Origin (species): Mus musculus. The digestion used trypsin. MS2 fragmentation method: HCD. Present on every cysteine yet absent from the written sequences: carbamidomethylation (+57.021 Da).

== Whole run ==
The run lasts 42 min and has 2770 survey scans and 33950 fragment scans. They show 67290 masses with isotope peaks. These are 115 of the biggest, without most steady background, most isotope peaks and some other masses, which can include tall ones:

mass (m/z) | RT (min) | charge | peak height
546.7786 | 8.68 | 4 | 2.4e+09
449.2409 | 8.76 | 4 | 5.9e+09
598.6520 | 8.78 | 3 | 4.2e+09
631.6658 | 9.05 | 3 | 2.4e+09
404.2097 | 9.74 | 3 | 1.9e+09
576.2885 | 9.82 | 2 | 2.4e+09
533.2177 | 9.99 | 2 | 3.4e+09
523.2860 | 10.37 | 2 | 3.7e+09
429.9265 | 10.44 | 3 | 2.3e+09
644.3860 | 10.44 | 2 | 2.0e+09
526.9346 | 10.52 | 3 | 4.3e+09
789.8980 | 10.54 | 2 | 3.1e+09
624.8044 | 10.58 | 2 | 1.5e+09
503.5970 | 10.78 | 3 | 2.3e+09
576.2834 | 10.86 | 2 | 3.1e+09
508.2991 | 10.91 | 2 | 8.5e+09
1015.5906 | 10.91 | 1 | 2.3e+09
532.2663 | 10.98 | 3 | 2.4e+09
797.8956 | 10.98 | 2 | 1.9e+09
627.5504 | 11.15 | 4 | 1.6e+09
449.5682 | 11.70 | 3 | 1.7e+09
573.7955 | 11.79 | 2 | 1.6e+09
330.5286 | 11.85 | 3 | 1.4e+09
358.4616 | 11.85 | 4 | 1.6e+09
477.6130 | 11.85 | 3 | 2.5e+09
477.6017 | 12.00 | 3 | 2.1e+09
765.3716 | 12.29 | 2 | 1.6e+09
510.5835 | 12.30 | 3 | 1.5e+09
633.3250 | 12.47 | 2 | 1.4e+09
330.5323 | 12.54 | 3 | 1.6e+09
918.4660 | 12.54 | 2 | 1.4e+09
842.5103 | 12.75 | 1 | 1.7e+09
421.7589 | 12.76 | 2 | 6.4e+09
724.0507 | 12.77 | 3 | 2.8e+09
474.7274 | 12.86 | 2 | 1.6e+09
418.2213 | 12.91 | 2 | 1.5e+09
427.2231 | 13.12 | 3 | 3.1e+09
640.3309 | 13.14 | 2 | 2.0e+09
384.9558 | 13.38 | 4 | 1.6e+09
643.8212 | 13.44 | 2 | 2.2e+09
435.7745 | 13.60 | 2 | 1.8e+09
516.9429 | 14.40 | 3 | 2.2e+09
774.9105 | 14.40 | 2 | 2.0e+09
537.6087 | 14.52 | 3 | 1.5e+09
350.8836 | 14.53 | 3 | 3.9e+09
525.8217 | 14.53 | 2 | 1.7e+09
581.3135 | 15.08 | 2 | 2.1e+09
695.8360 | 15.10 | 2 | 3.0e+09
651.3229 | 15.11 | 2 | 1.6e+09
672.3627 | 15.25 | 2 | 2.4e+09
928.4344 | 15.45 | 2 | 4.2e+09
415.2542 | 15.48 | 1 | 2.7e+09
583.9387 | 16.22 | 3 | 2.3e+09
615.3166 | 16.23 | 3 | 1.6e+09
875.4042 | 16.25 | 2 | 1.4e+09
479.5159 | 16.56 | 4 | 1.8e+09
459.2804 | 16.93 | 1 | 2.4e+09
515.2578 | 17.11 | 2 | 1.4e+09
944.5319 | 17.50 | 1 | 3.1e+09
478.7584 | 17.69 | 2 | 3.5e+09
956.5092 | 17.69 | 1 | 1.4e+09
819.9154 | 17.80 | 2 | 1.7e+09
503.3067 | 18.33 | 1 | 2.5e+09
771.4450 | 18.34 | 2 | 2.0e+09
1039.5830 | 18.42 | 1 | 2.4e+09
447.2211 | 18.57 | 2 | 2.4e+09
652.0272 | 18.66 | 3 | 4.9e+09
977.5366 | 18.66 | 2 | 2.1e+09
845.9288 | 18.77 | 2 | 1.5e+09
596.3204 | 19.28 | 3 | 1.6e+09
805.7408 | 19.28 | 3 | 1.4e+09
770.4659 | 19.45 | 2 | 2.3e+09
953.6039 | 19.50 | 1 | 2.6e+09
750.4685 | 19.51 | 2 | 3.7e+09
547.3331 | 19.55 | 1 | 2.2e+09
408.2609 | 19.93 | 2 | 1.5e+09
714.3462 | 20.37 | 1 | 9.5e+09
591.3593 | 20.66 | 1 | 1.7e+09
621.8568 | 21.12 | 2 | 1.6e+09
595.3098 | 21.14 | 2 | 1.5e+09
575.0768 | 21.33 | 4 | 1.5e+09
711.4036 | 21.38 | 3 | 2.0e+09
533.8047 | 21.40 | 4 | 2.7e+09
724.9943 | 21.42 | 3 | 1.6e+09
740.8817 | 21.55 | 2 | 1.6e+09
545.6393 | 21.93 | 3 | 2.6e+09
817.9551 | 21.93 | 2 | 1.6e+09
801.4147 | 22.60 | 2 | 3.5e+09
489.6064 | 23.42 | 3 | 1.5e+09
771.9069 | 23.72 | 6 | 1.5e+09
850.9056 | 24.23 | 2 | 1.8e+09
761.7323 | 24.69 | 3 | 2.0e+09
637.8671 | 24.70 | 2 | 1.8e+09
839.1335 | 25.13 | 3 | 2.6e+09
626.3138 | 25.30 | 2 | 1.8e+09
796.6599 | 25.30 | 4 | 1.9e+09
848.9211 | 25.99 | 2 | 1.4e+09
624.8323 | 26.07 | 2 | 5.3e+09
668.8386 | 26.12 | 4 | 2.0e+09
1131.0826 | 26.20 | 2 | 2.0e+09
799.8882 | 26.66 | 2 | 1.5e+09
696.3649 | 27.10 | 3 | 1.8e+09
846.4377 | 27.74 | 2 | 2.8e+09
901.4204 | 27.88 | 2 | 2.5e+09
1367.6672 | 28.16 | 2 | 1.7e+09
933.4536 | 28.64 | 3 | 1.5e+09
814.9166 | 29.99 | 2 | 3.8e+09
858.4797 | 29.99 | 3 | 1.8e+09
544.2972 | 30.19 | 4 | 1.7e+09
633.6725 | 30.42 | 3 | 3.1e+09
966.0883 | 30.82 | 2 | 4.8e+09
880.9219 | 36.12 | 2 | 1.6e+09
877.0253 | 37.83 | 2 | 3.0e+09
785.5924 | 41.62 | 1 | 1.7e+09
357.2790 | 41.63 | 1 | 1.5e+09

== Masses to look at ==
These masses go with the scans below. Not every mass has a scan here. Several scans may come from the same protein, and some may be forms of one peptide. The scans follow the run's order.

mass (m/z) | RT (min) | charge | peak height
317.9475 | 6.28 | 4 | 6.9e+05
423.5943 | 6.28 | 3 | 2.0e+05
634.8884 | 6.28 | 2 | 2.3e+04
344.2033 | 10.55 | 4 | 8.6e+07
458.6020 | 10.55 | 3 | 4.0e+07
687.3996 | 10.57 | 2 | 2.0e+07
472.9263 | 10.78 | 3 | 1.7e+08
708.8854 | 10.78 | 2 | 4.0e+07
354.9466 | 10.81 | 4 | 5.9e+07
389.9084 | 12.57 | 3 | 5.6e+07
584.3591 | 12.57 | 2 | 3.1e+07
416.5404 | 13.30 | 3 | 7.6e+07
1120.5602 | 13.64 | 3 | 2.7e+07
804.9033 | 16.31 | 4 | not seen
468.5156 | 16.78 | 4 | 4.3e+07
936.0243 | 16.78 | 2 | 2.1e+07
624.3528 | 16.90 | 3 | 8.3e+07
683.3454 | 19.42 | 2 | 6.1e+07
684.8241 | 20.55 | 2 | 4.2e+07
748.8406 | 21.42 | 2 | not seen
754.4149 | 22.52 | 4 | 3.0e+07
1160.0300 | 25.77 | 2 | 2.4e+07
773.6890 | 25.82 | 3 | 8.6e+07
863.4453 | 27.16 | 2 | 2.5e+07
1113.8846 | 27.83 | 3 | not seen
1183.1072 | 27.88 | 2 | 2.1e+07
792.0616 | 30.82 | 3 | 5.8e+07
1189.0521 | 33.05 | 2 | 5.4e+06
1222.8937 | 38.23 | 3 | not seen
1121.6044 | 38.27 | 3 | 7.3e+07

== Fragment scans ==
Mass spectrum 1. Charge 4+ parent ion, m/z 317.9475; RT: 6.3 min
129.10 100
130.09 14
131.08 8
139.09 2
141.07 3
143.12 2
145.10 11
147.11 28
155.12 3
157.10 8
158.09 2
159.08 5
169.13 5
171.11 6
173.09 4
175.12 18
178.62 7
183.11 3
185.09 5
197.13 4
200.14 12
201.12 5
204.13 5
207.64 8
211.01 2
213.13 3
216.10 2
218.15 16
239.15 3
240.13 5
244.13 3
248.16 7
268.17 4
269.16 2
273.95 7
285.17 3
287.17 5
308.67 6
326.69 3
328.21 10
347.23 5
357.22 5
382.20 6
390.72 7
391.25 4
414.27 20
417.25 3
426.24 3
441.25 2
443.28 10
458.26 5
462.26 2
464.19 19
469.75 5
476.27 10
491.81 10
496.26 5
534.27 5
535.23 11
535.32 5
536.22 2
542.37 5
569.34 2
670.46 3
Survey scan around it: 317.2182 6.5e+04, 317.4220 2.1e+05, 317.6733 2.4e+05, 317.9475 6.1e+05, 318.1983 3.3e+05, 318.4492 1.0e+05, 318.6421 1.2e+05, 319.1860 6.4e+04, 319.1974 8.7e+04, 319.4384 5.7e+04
Leading candidate: AKSPSQKKPVAK
Certainty: 99%
Lower-ranked matches: nothing close
Source protein: Core histone macro-H2A.1 (Macroh2a1, Q9QZQ8)
Fragment annotation:
y1 147.11
y2 218.15
y4 414.27
y4^2 207.64
y5 542.37
y6 670.46
y8^2 443.28
y9^2 491.81
y9^3 328.21
y10^2 535.32
y10^3 357.22
y10^4 268.17
b2 200.14
b3 287.17
y1-18 129.10
y1-17 130.09
y2-17 201.12
y7-17^2 391.25
b2-17 183.11
b3-18 269.16
internal PSQK 441.25
internal PSQKK 569.34

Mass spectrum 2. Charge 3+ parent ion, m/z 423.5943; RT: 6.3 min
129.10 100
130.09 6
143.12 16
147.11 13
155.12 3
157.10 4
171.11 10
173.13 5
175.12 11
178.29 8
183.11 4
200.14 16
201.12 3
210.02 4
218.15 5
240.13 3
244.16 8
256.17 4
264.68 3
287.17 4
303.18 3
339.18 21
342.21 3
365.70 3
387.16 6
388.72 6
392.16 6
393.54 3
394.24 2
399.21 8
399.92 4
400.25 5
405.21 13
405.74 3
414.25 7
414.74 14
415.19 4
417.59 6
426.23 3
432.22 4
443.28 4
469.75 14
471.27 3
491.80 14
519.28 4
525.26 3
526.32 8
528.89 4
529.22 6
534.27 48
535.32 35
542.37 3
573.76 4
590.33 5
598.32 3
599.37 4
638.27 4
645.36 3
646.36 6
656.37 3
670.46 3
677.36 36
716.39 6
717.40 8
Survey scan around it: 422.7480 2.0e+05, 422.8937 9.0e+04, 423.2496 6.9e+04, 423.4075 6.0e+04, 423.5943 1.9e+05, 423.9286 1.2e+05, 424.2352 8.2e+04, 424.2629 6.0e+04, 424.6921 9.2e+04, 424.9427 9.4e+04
The same neutral mass as scan 1, in a different charge state and at about the same time. The peaks in common include scan 1's b3, y1, y2, y5, y6, y8^2, y9^2 and y10^2.
Leading candidate: AKSPSQKKPVAK
Certainty: 99%
Lower-ranked matches: nothing close
Source protein: Core histone macro-H2A.1 (Macroh2a1, Q9QZQ8)
Fragment annotation:
y1 147.11
y2 218.15
y5 542.37
y6 670.46
y8^2 443.28
y9^2 491.80
y10^2 535.32
y11^2 599.37
y11^3 399.92
b2 200.14
b3 287.17
b10^2 526.32
y1-18 129.10
y1-17 130.09
y2-17 201.12
b2-17 183.11
p-18^3 417.59
y11^3 iso1 400.25

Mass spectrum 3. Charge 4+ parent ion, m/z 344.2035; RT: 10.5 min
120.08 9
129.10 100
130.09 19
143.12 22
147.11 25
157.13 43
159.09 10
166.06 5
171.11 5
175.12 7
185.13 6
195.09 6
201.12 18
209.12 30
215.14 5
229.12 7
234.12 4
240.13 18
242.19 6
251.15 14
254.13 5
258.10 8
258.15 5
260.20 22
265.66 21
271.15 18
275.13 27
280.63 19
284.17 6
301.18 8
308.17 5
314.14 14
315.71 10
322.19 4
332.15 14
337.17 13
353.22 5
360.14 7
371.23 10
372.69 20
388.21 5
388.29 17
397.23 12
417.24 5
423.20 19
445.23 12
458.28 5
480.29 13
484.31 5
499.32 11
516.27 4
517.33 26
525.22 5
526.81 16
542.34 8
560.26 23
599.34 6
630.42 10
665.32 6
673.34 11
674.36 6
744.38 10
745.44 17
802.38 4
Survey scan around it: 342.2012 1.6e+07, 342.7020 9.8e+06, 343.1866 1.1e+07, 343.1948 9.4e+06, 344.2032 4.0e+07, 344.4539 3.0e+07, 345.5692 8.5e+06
Leading candidate: ALHHGIDLEKIK
Certainty: 99%
Lower-ranked matches: nothing close
Source protein: Aspartate--tRNA ligase, cytoplasmic (Dars1, Q922B2)
Fragment annotation:
y1 147.11
y2 260.20
y3 388.29
y4 517.33
y5 630.42
y5^2 315.71
y6 745.44
y8^2 458.28
y9^2 526.81
y10^3 397.23
b2 185.13
b3 322.19
b5 516.27
b7 744.38
b7^2 372.69
y1-18 129.10
y1-17 130.09
y2-18 242.19
y4-18 499.32
a2 157.13
internal HGI 308.17
internal HHG 332.15
internal LEK-18 353.22
internal LEK 371.23
internal LHH 388.21
internal HGID 423.20
internal LHHG 445.23
internal LEKI 484.31

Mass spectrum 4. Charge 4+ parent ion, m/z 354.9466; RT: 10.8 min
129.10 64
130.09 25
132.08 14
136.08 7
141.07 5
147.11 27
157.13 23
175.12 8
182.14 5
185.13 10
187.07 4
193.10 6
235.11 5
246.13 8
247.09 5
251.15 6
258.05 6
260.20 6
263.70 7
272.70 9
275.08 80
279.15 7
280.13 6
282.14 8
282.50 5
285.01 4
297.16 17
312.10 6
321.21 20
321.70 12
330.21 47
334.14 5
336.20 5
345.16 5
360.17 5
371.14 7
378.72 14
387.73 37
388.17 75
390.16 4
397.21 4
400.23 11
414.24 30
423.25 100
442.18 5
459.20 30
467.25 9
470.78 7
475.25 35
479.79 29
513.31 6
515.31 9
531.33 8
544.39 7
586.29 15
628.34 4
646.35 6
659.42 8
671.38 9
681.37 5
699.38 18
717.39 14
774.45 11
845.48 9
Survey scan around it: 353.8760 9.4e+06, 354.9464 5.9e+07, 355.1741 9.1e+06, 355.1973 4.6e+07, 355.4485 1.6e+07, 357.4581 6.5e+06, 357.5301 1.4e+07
Leading candidate: NCLALADDRKLK
Certainty: 99%
Lower-ranked matches: nothing close
Source protein: Core histone macro-H2A.1 (Macroh2a1, Q9QZQ8)
Fragment annotation:
y1 147.11
y2 260.20
y4 544.39
y4^2 272.70
y4^3 182.14
y5 659.42
y5^2 330.21
y6 774.45
y6^2 387.73
y7 845.48
y7^2 423.25
y7^3 282.50
y8^2 479.79
y9^2 515.31
b2 275.08
b3 388.17
b4 459.20
y1-18 129.10
y1-17 130.09
y5-18^2 321.21
y5-17^2 321.70
y6-18^2 378.72
y7-18^2 414.24
y8-18^2 470.78
b2-17 258.05
b3-17 371.14
b4-17 442.18
a2 247.09
a3 360.17
internal LA-28 157.13
internal LA 185.13
internal AD 187.07
internal CLA 345.16
internal DRK 400.23
internal DRKL 513.31

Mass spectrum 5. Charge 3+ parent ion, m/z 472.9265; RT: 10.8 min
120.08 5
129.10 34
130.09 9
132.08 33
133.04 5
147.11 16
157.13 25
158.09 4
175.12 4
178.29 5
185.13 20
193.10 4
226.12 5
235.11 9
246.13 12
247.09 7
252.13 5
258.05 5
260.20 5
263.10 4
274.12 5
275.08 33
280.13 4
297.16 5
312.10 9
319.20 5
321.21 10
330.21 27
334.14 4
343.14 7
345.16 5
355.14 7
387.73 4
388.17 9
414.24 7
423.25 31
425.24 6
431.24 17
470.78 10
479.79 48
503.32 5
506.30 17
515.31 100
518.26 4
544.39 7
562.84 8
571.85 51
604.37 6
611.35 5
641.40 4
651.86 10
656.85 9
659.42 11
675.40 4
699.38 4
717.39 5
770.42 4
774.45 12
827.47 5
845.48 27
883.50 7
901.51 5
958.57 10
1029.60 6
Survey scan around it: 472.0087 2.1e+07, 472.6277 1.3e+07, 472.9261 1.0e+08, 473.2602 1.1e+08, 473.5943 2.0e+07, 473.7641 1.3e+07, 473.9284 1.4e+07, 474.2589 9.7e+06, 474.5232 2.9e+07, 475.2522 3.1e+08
The same neutral mass as scan 4, at another charge and at about the same time. Shared peaks include that scan's y5, y5^2, y6, y6^2, y7, y7^2, y8^2 and y9^2.
Leading candidate: NCLALADDRKLK
Certainty: 99%
Lower-ranked matches: nothing close
Source protein: Core histone macro-H2A.1 (Macroh2a1, Q9QZQ8)
Fragment annotation:
y1 147.11
y2 260.20
y4 544.39
y5 659.42
y5^2 330.21
y6 774.45
y6^2 387.73
y7 845.48
y7^2 423.25
y8 958.57
y8^2 479.79
y9 1029.60
y9^2 515.31
y10^2 571.85
y11^2 651.86
b2 275.08
b3 388.17
y1-18 129.10
y1-17 130.09
y5-18^2 321.21
y7-18 827.47
y7-18^2 414.24
y8-18^2 470.78
y9-18^2 506.30
y10-18^2 562.84
b2-17 258.05
a2 247.09
internal LA-28 157.13
internal LA 185.13
internal CL-28 246.13
internal CL 274.12
internal CLA 345.16
imm C(cam) 133.04
Another precursor seems to contribute: VKKLEAAATALATK, 3+, precursor 472.29. Ions: y3 319.20, y5 503.32, y6 604.37, y7 675.40

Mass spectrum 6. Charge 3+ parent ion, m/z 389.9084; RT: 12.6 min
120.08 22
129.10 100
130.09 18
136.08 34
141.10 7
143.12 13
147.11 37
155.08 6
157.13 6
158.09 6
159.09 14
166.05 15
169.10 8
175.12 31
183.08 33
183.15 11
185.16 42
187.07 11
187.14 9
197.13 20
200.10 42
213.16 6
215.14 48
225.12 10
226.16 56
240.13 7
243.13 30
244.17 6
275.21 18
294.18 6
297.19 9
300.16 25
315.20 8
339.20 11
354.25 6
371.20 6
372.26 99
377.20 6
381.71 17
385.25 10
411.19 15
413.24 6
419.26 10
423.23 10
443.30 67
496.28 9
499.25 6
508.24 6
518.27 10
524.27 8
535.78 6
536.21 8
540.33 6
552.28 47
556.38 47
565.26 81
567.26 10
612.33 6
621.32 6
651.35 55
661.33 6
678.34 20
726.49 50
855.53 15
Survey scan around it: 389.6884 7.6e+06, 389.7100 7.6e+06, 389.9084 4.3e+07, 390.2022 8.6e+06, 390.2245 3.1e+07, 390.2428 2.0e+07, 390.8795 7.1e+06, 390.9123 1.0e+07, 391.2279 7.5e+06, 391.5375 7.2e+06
Leading candidate: AQLEGIIAPKK
Certainty: 99%
Lower-ranked matches: nothing close
Source protein: Axonemal dynein light intermediate polypeptide 1 (Dnali1, Q8BVN8)
Fragment annotation:
y1 147.11
y2 275.21
y3 372.26
y4 443.30
y5 556.38
y7 726.49
y8 855.53
b2 200.10
b5 499.25
b6 612.33
y1-18 129.10
y1-17 130.09
y3-18 354.25
y8-18^2 419.26
y10-17^2 540.33
b2-17 183.08
internal APK 297.19
internal LEG 300.16
internal LEGI 413.24

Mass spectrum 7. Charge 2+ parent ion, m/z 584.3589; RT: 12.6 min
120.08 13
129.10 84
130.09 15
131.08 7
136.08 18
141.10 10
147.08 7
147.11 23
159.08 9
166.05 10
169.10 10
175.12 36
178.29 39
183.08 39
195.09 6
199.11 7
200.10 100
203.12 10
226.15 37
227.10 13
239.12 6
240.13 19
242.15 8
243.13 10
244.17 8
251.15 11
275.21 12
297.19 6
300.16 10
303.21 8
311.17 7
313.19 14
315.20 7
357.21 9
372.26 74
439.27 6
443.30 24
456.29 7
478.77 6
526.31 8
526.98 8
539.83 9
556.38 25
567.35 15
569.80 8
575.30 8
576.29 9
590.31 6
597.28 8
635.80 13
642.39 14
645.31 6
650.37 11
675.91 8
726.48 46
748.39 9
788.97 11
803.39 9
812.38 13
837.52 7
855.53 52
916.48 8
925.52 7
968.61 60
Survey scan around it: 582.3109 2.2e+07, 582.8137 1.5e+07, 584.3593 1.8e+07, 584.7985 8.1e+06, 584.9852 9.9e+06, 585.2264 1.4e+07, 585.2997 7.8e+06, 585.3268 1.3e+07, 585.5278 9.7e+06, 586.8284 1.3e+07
The same neutral mass as scan 6, at another charge and at about the same time. Shared peaks include that scan's b2, y1, y2, y3, y4, y5, y7 and y8.
Leading candidate: AQLEGIIAPKK
Certainty: 99%
Lower-ranked matches: nothing close
Source protein: Axonemal dynein light intermediate polypeptide 1 (Dnali1, Q8BVN8)
Fragment annotation:
y1 147.11
y2 275.21
y3 372.26
y4 443.30
y5 556.38
y7 726.48
y8 855.53
y9 968.61
b2 200.10
b3 313.19
y1-18 129.10
y1-17 130.09
y8-18 837.52
y10-18^2 539.83
b2-17 183.08
internal AP-28 141.10
internal AP 169.10
internal PK 226.15
internal QL 242.15
internal LE 243.13
internal APK 297.19
internal LEG 300.16

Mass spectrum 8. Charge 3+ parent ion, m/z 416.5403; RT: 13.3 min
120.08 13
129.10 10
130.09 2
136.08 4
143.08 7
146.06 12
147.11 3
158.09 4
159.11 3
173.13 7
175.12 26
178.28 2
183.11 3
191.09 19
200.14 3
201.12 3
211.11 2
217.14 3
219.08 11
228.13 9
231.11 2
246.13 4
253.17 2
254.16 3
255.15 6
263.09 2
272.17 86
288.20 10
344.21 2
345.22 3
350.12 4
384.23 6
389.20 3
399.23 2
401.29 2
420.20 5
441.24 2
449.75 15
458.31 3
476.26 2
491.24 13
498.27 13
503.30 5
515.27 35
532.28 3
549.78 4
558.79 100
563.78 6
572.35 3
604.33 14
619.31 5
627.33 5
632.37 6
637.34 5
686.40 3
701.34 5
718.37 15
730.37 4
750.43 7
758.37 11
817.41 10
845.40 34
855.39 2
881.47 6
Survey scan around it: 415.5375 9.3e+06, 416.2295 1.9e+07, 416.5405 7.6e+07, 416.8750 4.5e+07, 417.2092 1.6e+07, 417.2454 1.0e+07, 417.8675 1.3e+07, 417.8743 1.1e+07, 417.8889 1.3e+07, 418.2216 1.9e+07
Leading candidate: MSMMIRPEPR
Certainty: 99%
Lower-ranked matches: nothing close
Source protein: Kinesin-like protein KIF3B (Kif3b, Q61771)
Fragment annotation:
y1 175.12
y2 272.17
y4 498.27
y6^2 384.23
y7^2 449.75
y8^2 515.27
y9^2 558.79
b2 219.08
b3 350.12
y1-17 158.09
y2-18 254.16
y2-17 255.15
y5-17 637.34
y6-17 750.43
y7-17 881.47
y7-17^2 441.24
y9-18^2 549.78
a2 191.09
internal MM 263.09

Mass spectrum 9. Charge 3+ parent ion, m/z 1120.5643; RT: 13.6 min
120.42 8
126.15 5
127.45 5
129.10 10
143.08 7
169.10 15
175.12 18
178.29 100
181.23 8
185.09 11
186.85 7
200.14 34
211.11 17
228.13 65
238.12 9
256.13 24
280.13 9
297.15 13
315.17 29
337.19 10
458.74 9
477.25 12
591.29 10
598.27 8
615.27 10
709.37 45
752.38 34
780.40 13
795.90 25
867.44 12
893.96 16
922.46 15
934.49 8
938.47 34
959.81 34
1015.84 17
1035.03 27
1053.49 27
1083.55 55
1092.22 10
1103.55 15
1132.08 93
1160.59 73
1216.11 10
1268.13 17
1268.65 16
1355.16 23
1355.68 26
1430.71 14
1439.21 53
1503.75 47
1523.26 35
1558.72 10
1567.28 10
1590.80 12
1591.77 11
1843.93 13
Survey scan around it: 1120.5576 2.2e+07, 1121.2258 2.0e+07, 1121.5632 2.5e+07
Leading candidate: NLSPAPASSSQGPPPQGPVSPGPAKDASAPGGPPER
Certainty: 99%
Lower-ranked matches: nothing close
Source protein: Endoplasmic reticulum junction formation protein lunapark (Lnpk, Q7TQ95)
Fragment annotation:
y1 175.12
y7 709.37
y8 780.40
y9 867.44
y10 938.47
y11 1053.49
y12^2 591.29
y16 1503.75
y16^2 752.38
y17 1590.80
y17^2 795.90
y19^2 893.96
y20 1843.93
y20^2 922.46
y22^2 1035.03
y23^2 1083.55
y24^2 1132.08
y25^2 1160.59
y27^2 1268.13
y29^2 1355.16
y31^2 1439.21
y33^2 1523.26
y33^3 1015.84
b2 228.13
b3 315.17
y26-17^2 1216.11
y31-17^2 1430.71
b2-17 211.11
b3-18 297.15
a2 200.14
internal PA 169.10
internal SP 185.09
internal SPA-18 238.12
internal SPA 256.13
internal PAPA 337.19
internal PPPQG 477.25

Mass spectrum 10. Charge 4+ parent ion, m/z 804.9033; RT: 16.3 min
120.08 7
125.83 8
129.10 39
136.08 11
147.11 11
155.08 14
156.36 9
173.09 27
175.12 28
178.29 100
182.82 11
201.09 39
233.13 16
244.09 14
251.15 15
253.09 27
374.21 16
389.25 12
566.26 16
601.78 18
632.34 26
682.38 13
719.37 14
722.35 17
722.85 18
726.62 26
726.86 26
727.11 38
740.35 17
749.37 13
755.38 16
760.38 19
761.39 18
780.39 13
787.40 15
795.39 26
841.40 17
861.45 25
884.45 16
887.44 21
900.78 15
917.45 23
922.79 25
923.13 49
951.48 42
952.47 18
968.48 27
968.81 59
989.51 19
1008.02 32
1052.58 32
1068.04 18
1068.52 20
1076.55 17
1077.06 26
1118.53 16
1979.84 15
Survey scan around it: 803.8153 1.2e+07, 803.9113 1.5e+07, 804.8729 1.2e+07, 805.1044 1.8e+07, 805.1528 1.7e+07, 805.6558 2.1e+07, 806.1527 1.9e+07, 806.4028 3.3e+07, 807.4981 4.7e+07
Leading candidate: AEIHDLQEEHIKERQELEQTQNELTR
Certainty: 99%
Lower-ranked matches: nothing close
Source protein: Kinesin-like protein KIF3B (Kif3b, Q61771)
Fragment annotation:
y1 175.12
y3 389.25
y5 632.34
y7 861.45
y8 989.51
y9 1118.53
y14^2 887.44
y15^2 951.48
y16^2 1008.02
y17^2 1076.55
y21^3 884.45
y22^3 922.79
y23^3 968.48
b2 201.09
b5 566.26
b10^2 601.78
b12^2 722.35
y17-17^2 1068.04
a2 173.09
y22^3 iso1 923.13
y23^3 iso1 968.81
y17^2 iso1 1077.06

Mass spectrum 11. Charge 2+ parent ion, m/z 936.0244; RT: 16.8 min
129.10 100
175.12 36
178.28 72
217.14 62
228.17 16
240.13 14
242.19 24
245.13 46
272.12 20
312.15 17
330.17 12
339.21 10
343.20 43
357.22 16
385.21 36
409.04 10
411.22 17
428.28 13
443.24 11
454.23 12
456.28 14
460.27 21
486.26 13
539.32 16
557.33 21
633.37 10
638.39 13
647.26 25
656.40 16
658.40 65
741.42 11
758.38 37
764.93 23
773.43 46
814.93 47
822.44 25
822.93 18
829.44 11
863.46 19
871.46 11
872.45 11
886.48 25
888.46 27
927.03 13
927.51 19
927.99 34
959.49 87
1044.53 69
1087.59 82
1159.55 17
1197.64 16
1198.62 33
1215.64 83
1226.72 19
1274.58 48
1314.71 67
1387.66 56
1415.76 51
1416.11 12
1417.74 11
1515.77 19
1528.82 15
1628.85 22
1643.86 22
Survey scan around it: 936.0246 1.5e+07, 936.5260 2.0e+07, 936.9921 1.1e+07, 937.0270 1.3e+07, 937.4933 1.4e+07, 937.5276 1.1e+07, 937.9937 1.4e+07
Leading candidate: VKDLTVQKADDVVWVR
Certainty: 99%
Lower-ranked matches: nothing close
Source protein: Aspartate--tRNA ligase, cytoplasmic (Dars1, Q922B2)
Fragment annotation:
y1 175.12
y3 460.27
y5 658.40
y6 773.43
y7 888.46
y8 959.49
y9 1087.59
y10 1215.64
y11 1314.71
y12 1415.76
y13 1528.82
y13^2 764.93
y14 1643.86
y14^2 822.44
y15^2 886.48
b2 228.17
b3 343.20
b4 456.28
b5 557.33
b6 656.40
y3-17 443.24
y10-18 1197.64
y10-17 1198.62
b5-18 539.32
b6-18 638.39
a4 428.28
p-18^2 927.03
p-17^2 927.51
internal DLT-18 312.15
internal DLT 330.17
Another precursor seems to contribute: MILKIDDIRKPGESEE, 2+, precursor 936.99. Ions: b2 245.13, b7 829.44, y9 1044.53, y10 1159.55, b10 1226.72, y11 1274.58, y14 1628.85

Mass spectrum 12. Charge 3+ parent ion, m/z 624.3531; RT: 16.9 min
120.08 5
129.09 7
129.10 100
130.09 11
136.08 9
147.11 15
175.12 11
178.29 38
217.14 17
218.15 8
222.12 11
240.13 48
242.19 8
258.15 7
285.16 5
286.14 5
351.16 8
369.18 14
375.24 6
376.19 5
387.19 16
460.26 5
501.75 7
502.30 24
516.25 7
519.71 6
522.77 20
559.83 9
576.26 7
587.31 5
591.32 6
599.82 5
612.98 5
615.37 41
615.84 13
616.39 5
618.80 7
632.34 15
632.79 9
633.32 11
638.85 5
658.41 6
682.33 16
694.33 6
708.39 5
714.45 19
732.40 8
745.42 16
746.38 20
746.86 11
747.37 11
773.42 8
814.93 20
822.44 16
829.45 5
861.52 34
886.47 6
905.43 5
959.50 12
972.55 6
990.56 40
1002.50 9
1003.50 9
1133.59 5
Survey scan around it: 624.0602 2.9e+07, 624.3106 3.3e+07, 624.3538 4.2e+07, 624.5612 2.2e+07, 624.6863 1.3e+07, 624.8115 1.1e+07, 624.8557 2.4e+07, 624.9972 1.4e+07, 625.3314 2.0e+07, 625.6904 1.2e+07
The same neutral mass as scan 11, at another charge and at about the same time. Shared peaks include scan 11's y1, y3, y5, y6, y8, y14^2 and y15^2.
Leading candidate: VKDLTVQKADDVVWVR
Certainty: 90%
Lower-ranked matches: nothing close
Source protein: Aspartate--tRNA ligase, cytoplasmic (Dars1, Q922B2)
Fragment annotation:
y1 175.12
y3 460.26
y5 658.41
y6 773.42
y8 959.50
y12^2 708.39
y14^2 822.44
y15^2 886.47
y15^3 591.32
y3-17^2 222.12
y10-17^2 599.82
Another precursor seems to contribute: LPCTCHRPELVQPCLEQSLR, 4+, precursor 624.06. Ions: y3 375.24, y5 632.34, y6 745.42, y8 1002.50

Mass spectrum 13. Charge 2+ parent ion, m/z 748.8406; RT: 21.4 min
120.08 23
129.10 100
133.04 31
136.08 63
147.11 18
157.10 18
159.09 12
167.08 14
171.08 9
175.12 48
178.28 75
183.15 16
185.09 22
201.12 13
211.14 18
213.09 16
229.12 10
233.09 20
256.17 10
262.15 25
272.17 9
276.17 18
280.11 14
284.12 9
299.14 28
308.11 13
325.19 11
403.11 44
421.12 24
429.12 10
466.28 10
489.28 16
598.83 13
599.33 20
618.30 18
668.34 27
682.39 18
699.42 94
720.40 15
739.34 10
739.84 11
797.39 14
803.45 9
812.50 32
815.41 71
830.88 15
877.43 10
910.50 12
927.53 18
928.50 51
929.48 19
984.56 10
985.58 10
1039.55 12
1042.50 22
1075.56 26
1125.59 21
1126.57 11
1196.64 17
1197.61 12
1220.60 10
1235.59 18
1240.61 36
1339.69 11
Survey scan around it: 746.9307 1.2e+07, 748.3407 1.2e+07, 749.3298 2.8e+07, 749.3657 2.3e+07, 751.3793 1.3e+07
Leading candidate: EMCFLFSDRYK at M+1
Certainty: 99%
Lower-ranked matches: nothing close
Source protein: Adenylosuccinate lyase (Adsl, P54822)
Fragment annotation:
y1 147.11
y3 466.28
y5 668.34
y6 815.41
y7 928.50
y8 1075.56
y9 1235.59
y9^2 618.30
b3 421.12
y1-18 129.10
y6-18 797.39
b3-18 403.11
a2 233.09
p-18^2 739.34
imm F 120.08
imm C(cam) 133.04
imm Y 136.08
p-18^2 iso1 739.84

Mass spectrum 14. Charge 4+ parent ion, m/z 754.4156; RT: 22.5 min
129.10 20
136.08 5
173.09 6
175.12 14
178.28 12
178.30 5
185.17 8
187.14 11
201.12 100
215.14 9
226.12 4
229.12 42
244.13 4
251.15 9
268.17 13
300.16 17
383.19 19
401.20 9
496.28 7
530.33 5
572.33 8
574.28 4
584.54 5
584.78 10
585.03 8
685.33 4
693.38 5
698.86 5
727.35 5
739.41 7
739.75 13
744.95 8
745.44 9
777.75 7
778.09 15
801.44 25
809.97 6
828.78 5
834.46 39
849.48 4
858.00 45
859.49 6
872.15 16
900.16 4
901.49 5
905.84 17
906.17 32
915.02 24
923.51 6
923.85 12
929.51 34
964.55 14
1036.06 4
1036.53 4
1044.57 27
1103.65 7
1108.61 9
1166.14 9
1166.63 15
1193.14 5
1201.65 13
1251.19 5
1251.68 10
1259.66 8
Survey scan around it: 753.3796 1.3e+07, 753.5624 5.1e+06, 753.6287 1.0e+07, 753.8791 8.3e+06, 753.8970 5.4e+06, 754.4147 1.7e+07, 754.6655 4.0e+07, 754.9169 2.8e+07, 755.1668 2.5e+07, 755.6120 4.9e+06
Leading candidate: DIATIVADKCVNPETKRPYTVILIER
Certainty: 99%
Lower-ranked matches: nothing close
Source protein: Ribosome maturation protein SBDS (Sbds, P70122)
Fragment annotation:
y1 175.12
y4 530.33
y9 1103.65
y12^2 744.95
y14^2 858.00
y14^3 572.33
y15^2 915.02
y16^2 964.55
y17^2 1044.57
y18^2 1108.61
y18^3 739.41
y19^2 1166.14
y19^3 777.75
y20^2 1201.65
y20^3 801.44
y21^2 1251.19
y21^3 834.46
y22^3 872.15
y23^3 905.84
y24^3 929.51
b2 229.12
b3 300.16
b4 401.20
y14-17^2 849.48
y17-17^2 1036.06
y20-17^2 1193.14
b4-18 383.19
b5-18 496.28
a2 201.12
internal AT 173.09
internal TI-28 187.14
internal TI 215.14
internal DK 244.13
imm Y 136.08
y18^3 iso1 739.75
y19^3 iso1 778.09
y23^3 iso1 906.17
y19^2 iso1 1166.63
y21^2 iso1 1251.68

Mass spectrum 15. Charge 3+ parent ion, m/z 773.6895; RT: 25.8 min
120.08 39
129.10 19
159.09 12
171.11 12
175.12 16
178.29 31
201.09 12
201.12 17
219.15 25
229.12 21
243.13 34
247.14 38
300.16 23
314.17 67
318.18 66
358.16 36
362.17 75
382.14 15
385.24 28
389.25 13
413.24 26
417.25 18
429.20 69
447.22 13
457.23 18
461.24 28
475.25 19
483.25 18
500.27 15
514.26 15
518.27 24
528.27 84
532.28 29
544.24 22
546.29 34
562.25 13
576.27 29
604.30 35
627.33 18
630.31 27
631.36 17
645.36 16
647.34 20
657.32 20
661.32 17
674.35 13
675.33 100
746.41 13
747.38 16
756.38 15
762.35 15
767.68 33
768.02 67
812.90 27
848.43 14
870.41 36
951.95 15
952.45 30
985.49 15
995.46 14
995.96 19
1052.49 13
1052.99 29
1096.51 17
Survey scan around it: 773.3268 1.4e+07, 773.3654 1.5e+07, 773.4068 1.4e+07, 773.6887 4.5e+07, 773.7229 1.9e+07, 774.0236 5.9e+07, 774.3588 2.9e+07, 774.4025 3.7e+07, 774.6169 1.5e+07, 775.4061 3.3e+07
Leading candidate: QSNSYDMFMRGEEILSGAQR
Certainty: 90%
Lower-ranked matches: nothing close
Source protein: Aspartate--tRNA ligase, cytoplasmic (Dars1, Q922B2)
Fragment annotation:
y1 175.12
y5 518.27
y6 631.36
y13^2 747.38
y14^2 812.90
y15^2 870.41
y16^2 951.95
y17^2 995.46
y18^2 1052.49
y9-17 985.49
p-18^3 767.68
p-17^3 768.02
imm F 120.08
y16^2 iso1 952.45
y17^2 iso1 995.96
y18^2 iso1 1052.99

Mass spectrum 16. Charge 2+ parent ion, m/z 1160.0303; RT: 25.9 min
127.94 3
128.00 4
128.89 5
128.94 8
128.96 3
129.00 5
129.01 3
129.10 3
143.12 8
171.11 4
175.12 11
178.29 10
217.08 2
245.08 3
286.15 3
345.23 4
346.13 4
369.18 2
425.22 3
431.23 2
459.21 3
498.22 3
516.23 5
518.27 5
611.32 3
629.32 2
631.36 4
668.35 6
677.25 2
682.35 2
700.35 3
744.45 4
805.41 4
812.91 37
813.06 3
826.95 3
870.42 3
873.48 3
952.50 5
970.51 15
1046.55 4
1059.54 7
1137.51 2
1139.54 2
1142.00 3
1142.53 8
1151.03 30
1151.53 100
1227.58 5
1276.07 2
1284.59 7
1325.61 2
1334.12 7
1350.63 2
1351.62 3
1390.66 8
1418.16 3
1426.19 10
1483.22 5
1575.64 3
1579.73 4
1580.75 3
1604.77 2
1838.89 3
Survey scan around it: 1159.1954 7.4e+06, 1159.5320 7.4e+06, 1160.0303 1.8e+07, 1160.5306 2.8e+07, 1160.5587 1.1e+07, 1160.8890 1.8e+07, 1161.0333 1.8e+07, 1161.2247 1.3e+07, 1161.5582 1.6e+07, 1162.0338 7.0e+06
The same neutral mass as scan 15, at another charge and at about the same time. Shared peaks include scan 15's y1, y5, y6, y14^2 and y15^2.
Leading candidate: QSNSYDMFMRGEEILSGAQR
Certainty: 90%
Lower-ranked matches: nothing close
Source protein: Aspartate--tRNA ligase, cytoplasmic (Dars1, Q922B2)
Fragment annotation:
y1 175.12
y4 431.23
y5 518.27
y6 631.36
y7 744.45
y8 873.48
y10 1059.54
y14^2 812.91
y15^2 870.42
b13 1575.64
y2-17 286.15
b6-18 677.25
p-18^2 1151.03
p-17^2 1151.53

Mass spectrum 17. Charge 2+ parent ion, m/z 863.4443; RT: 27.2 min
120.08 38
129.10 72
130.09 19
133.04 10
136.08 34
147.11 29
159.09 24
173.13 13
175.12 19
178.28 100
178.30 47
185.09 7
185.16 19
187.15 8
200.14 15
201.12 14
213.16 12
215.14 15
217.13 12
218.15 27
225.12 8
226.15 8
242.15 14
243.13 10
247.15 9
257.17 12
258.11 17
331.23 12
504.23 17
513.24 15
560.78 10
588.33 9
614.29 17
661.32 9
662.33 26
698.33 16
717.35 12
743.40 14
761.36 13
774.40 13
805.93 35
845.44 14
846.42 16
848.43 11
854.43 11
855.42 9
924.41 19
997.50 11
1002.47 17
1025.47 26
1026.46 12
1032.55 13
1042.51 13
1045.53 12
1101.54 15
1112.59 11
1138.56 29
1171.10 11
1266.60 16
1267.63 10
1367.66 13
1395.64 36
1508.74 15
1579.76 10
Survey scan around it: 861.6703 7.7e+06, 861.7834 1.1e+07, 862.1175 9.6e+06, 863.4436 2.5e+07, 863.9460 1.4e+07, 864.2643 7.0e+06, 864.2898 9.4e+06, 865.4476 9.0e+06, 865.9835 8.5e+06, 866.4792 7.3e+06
Leading candidate: DLRNDFYTIQELAK
Certainty: 99%
Lower-ranked matches: nothing close
Source protein: RIKEN cDNA 4930544G11 gene (4930544G11Rik, Q9CR99)
Fragment annotation:
y1 147.11
y2 218.15
y3 331.23
y5 588.33
y9 1112.59
y13^2 805.93
b5 614.29
b6 761.36
b7 924.41
b8 1025.47
b8^2 513.24
b9 1138.56
b10 1266.60
b11 1395.64
b11^2 698.33
b12 1508.74
b13 1579.76
y1-18 129.10
y1-17 130.09
y2-18 200.14
y11-18^2 662.33
b8-18^2 504.23
b9-18^2 560.78
a2 201.12
a11 1367.66
p-18^2 854.43
internal TI 215.14
internal EL-18 225.12
internal IQ 242.15
internal EL 243.13
internal QE 258.11
imm F 120.08
imm Y 136.08

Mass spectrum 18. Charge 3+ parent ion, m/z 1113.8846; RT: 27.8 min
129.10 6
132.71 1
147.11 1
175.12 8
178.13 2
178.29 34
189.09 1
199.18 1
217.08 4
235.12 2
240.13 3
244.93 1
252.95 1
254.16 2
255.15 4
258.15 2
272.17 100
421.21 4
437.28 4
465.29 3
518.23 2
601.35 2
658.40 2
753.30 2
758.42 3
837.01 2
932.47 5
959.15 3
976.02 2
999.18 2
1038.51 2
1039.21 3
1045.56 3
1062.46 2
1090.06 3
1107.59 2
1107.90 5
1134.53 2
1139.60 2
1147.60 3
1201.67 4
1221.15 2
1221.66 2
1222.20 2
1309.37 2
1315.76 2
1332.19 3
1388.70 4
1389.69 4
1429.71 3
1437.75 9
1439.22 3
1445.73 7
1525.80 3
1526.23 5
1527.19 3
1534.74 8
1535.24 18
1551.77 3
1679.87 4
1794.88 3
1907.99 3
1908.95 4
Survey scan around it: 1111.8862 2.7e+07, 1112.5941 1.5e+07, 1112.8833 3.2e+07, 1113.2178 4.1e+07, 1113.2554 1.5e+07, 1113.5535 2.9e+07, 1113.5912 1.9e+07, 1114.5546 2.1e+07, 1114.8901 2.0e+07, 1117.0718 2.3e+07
Leading candidate: EKYDTDFYVLDKYPLAVRPFYTMPDPR
Certainty: 90%
Lower-ranked matches: nothing close
Source protein: Aspartate--tRNA ligase, cytoplasmic (Dars1, Q922B2)
Fragment annotation:
y1 175.12
y2 272.17
y16^2 976.02
y18^2 1090.06
y19^2 1139.60
y20^2 1221.15
b2 258.15
b3 421.21
b8 1062.46
b25^2 1534.74
y2-18 254.16
y2-17 255.15
b2-18 240.13
b4-18 518.23
b25-17^2 1526.23
p-18^3 1107.90
internal DT-28 189.09
internal DT 217.08
b25^2 iso1 1535.24

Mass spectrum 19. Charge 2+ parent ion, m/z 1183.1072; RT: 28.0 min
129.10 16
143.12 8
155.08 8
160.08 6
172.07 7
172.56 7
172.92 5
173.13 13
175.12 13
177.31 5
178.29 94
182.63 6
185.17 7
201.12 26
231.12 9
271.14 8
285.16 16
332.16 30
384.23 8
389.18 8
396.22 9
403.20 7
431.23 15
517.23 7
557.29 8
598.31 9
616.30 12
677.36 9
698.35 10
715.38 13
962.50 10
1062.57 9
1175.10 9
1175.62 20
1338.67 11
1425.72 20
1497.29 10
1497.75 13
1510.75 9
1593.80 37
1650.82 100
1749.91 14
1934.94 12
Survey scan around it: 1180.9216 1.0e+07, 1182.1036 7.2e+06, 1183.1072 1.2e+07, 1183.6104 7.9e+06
Leading candidate: TVMVANVGPASYNVEETLTTLR
Certainty: 99%
Lower-ranked matches: nothing close
Source protein: Kinesin-like protein KIF3B (Kif3b, Q61771)
Fragment annotation:
y1 175.12
y8 962.50
y10 1175.62
y11 1338.67
y12 1425.72
y14 1593.80
y15 1650.82
y16 1749.91
b2 201.12
b3 332.16
b4 431.23
b6 616.30
b7 715.38
b6-18 598.31
b7-17 698.35
a2 173.13
internal GP 155.08
internal VM 231.12
internal NVG 271.14
internal VAN 285.16

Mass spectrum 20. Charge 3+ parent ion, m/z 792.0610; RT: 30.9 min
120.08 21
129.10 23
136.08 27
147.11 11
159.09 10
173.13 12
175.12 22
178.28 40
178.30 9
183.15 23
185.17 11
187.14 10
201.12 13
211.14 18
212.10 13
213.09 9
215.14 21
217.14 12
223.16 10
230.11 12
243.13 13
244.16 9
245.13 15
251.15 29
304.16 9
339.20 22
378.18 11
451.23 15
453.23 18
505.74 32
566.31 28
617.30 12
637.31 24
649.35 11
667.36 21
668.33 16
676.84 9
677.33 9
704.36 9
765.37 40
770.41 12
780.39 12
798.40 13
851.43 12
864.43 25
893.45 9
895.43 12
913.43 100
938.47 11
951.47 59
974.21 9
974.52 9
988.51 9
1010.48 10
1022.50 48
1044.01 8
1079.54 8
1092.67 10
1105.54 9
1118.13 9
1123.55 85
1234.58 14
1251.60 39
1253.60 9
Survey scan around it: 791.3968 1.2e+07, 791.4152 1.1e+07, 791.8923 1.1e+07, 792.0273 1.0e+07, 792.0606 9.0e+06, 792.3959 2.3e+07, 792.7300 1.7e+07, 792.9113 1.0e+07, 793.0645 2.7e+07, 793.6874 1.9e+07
Leading candidate: HLMALTMDPLQTASVQWFER
Certainty: 99%
Lower-ranked matches: nothing close
Source protein: Adenylosuccinate lyase (Adsl, P54822)
Fragment annotation:
y1 175.12
y2 304.16
y3 451.23
y4 637.31
y5 765.37
y6 864.43
y7 951.47
y8 1022.50
b2 251.15
b4 453.23
b5 566.31
b6 667.36
b7 798.40
b8 913.43
b9 1010.48
b9^2 505.74
b10 1123.55
b6-18 649.35
b7-18 780.39
b11-17 1234.58
b11-18^2 617.30
a2 223.16
a7 770.41
internal PL-28 183.15
internal LT-28 187.14
internal PL 211.14
internal QT-18 212.10
internal DP 213.09
internal LT 215.14
internal LM-28 217.14
internal QT 230.11
internal LM 245.13
internal PLQ 339.20
imm F 120.08
imm W 159.09

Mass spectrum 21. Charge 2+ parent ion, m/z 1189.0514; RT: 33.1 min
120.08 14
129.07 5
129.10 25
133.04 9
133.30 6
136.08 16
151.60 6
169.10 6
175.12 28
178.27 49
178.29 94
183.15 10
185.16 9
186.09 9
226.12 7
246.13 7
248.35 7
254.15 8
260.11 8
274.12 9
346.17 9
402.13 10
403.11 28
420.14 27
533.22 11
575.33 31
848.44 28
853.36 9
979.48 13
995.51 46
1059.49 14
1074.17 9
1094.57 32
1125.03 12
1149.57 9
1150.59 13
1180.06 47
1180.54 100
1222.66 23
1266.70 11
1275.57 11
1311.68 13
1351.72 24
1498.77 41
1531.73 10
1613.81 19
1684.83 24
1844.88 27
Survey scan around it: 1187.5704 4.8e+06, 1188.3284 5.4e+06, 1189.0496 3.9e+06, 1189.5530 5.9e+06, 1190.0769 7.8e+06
Leading candidate: QMCICADFEKVFCIGPVFR
Certainty: 99%
Lower-ranked matches: nothing close
Source protein: Aspartate--tRNA ligase, cytoplasmic (Dars1, Q922B2)
Fragment annotation:
y1 175.12
y5 575.33
y7 848.44
y8 995.51
y9 1094.57
y10 1222.66
y11 1351.72
y12 1498.77
y13 1613.81
y14 1684.83
y15 1844.88
y16^2 979.48
y17^2 1059.49
y18^2 1125.03
b2 260.11
b3 420.14
b4 533.22
b3-18 402.13
b3-17 403.11
p-18^2 1180.06
p-17^2 1180.54
internal CI-28 246.13
internal GPV 254.15
internal CI 274.12
imm F 120.08
imm C(cam) 133.04

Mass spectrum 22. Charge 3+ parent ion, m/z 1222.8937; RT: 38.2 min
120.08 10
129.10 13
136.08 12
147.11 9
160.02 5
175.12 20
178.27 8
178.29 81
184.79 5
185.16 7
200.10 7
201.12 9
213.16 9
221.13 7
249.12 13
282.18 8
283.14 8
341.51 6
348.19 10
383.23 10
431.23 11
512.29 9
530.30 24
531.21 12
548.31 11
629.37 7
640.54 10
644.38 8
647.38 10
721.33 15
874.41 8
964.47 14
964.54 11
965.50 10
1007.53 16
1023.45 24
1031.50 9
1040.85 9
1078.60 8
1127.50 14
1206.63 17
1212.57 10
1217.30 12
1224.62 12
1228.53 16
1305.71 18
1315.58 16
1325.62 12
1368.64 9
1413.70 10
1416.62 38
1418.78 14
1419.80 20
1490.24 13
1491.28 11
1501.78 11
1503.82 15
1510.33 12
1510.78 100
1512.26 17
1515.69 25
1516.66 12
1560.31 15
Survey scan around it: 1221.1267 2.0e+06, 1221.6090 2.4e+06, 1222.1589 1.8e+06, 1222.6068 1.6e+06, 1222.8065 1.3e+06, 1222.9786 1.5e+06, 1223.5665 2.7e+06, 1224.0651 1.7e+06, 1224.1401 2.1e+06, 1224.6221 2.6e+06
Leading candidate: no reliable match
Some peaks fit a peptide that may have been co-isolated: LVTSPCCIVTSTYGWTANMER, 2+, precursor 1223.57. Ions: y1 175.12, b2 213.16, y6 721.33, y9 1127.50, y10 1228.53, y11 1315.58, y12 1416.62, y13 1515.69

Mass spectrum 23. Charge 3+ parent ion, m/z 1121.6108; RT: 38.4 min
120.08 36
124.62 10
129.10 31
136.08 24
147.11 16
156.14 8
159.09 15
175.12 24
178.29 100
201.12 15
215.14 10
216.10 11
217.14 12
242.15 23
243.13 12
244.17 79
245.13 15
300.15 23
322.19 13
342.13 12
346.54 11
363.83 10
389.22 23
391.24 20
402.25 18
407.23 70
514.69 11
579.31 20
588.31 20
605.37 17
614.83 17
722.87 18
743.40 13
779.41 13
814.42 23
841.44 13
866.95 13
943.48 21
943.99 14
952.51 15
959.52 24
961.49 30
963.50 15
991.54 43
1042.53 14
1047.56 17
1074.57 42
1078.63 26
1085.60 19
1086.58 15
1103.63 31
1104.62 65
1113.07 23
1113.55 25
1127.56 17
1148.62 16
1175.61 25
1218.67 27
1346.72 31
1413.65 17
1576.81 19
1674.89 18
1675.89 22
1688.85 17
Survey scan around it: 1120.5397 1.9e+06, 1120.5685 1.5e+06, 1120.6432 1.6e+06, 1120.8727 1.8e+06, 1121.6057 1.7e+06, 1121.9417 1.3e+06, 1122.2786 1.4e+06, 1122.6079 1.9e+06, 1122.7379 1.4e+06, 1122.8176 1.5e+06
Leading candidate: RICLAEAFLTADTILNTLQNISEGLVVYPK
Certainty: 99%
Lower-ranked matches: nothing close
Source protein: Adenylosuccinate lyase (Adsl, P54822)
Fragment annotation:
y1 147.11
y2 244.17
y3 407.23
y5 605.37
y9 991.54
y10 1104.62
y11 1218.67
y12 1346.72
y15 1674.89
b6 743.40
b7 814.42
b8 961.49
b9 1074.57
b10 1175.61
b10^2 588.31
b17^2 952.51
y1-18 129.10
y3-18 389.22
y20-18^2 1085.60
b8-18 943.48
b10-18^2 579.31
b11-18^2 614.83
b13-18^2 722.87
b14-18^2 779.41
b17-17^2 943.99
internal IS 201.12
internal LT 215.14
internal NT 216.10
internal LQ 242.15
internal EGL 300.15
imm F 120.08
imm Y 136.08
y15 iso1 1675.89

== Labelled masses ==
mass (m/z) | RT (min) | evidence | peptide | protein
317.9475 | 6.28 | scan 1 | AKSPSQKKPVAK | Macroh2a1
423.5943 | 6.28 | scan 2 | AKSPSQKKPVAK | Macroh2a1
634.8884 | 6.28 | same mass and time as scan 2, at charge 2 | AKSPSQKKPVAK | Macroh2a1
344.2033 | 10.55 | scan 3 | ALHHGIDLEKIK | Dars1
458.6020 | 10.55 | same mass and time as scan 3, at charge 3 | ALHHGIDLEKIK | Dars1
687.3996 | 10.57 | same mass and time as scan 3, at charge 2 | ALHHGIDLEKIK | Dars1
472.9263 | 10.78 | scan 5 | NCLALADDRKLK | Macroh2a1
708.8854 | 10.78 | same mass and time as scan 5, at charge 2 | NCLALADDRKLK | Macroh2a1
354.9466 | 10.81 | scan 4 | NCLALADDRKLK | Macroh2a1
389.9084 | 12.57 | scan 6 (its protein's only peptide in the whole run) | AQLEGIIAPKK | Dnali1 (rests on one peptide)
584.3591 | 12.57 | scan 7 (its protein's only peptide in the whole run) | AQLEGIIAPKK | Dnali1 (rests on one peptide)
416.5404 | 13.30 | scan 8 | MSMMIRPEPR | Kif3b
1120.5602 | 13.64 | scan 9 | NLSPAPASSSQGPPPQGPVSPGPAKDASAPGGPPER | Lnpk
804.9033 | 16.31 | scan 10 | AEIHDLQEEHIKERQELEQTQNELTR | Kif3b
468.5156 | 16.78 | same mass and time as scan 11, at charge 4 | VKDLTVQKADDVVWVR | Dars1
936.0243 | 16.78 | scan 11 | VKDLTVQKADDVVWVR | Dars1
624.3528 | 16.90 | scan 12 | VKDLTVQKADDVVWVR | Dars1
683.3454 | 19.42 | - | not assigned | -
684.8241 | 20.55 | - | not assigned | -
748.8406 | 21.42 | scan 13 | EMCFLFSDRYK at M+1 | Adsl
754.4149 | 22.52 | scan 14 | DIATIVADKCVNPETKRPYTVILIER | Sbds
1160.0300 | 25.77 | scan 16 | QSNSYDMFMRGEEILSGAQR | Dars1
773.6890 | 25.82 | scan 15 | QSNSYDMFMRGEEILSGAQR | Dars1
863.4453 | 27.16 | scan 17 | DLRNDFYTIQELAK | RIKEN cDNA 4930544G11 gene (Q9CR99)
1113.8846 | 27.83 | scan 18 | EKYDTDFYVLDKYPLAVRPFYTMPDPR | Dars1
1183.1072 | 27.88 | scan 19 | TVMVANVGPASYNVEETLTTLR | Kif3b
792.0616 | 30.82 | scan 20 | HLMALTMDPLQTASVQWFER | Adsl
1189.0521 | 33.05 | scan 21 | QMCICADFEKVFCIGPVFR | Dars1
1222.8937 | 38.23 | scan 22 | not assigned | -
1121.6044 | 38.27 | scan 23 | RICLAEAFLTADTILNTLQNISEGLVVYPK | Adsl

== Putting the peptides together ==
- Scans 1, 2, 4 and 5: 2 peptides of Core histone macro-H2A.1 (Macroh2a1, Q9QZQ8). These scans cover residues 136-147 and 293-304 of its 369 residues.
- Scans 3, 11, 12, 15, 16, 18 and 21: 5 peptides of Aspartate--tRNA ligase, cytoplasmic (Dars1, Q922B2). These scans cover residues 48-63, 255-273, 382-408, 412-431 and 442-453 of its 501 residues.
- Scans 8, 10 and 19: 3 peptides of Kinesin-like protein KIF3B (Kif3b, Q61771). These scans cover residues 311-332, 553-578 and 645-654 of its 747 residues.
- Scans 13, 20 and 23: 3 peptides of Adenylosuccinate lyase (Adsl, P54822). These scans cover residues 25-35, 310-329 and 338-367 of its 484 residues.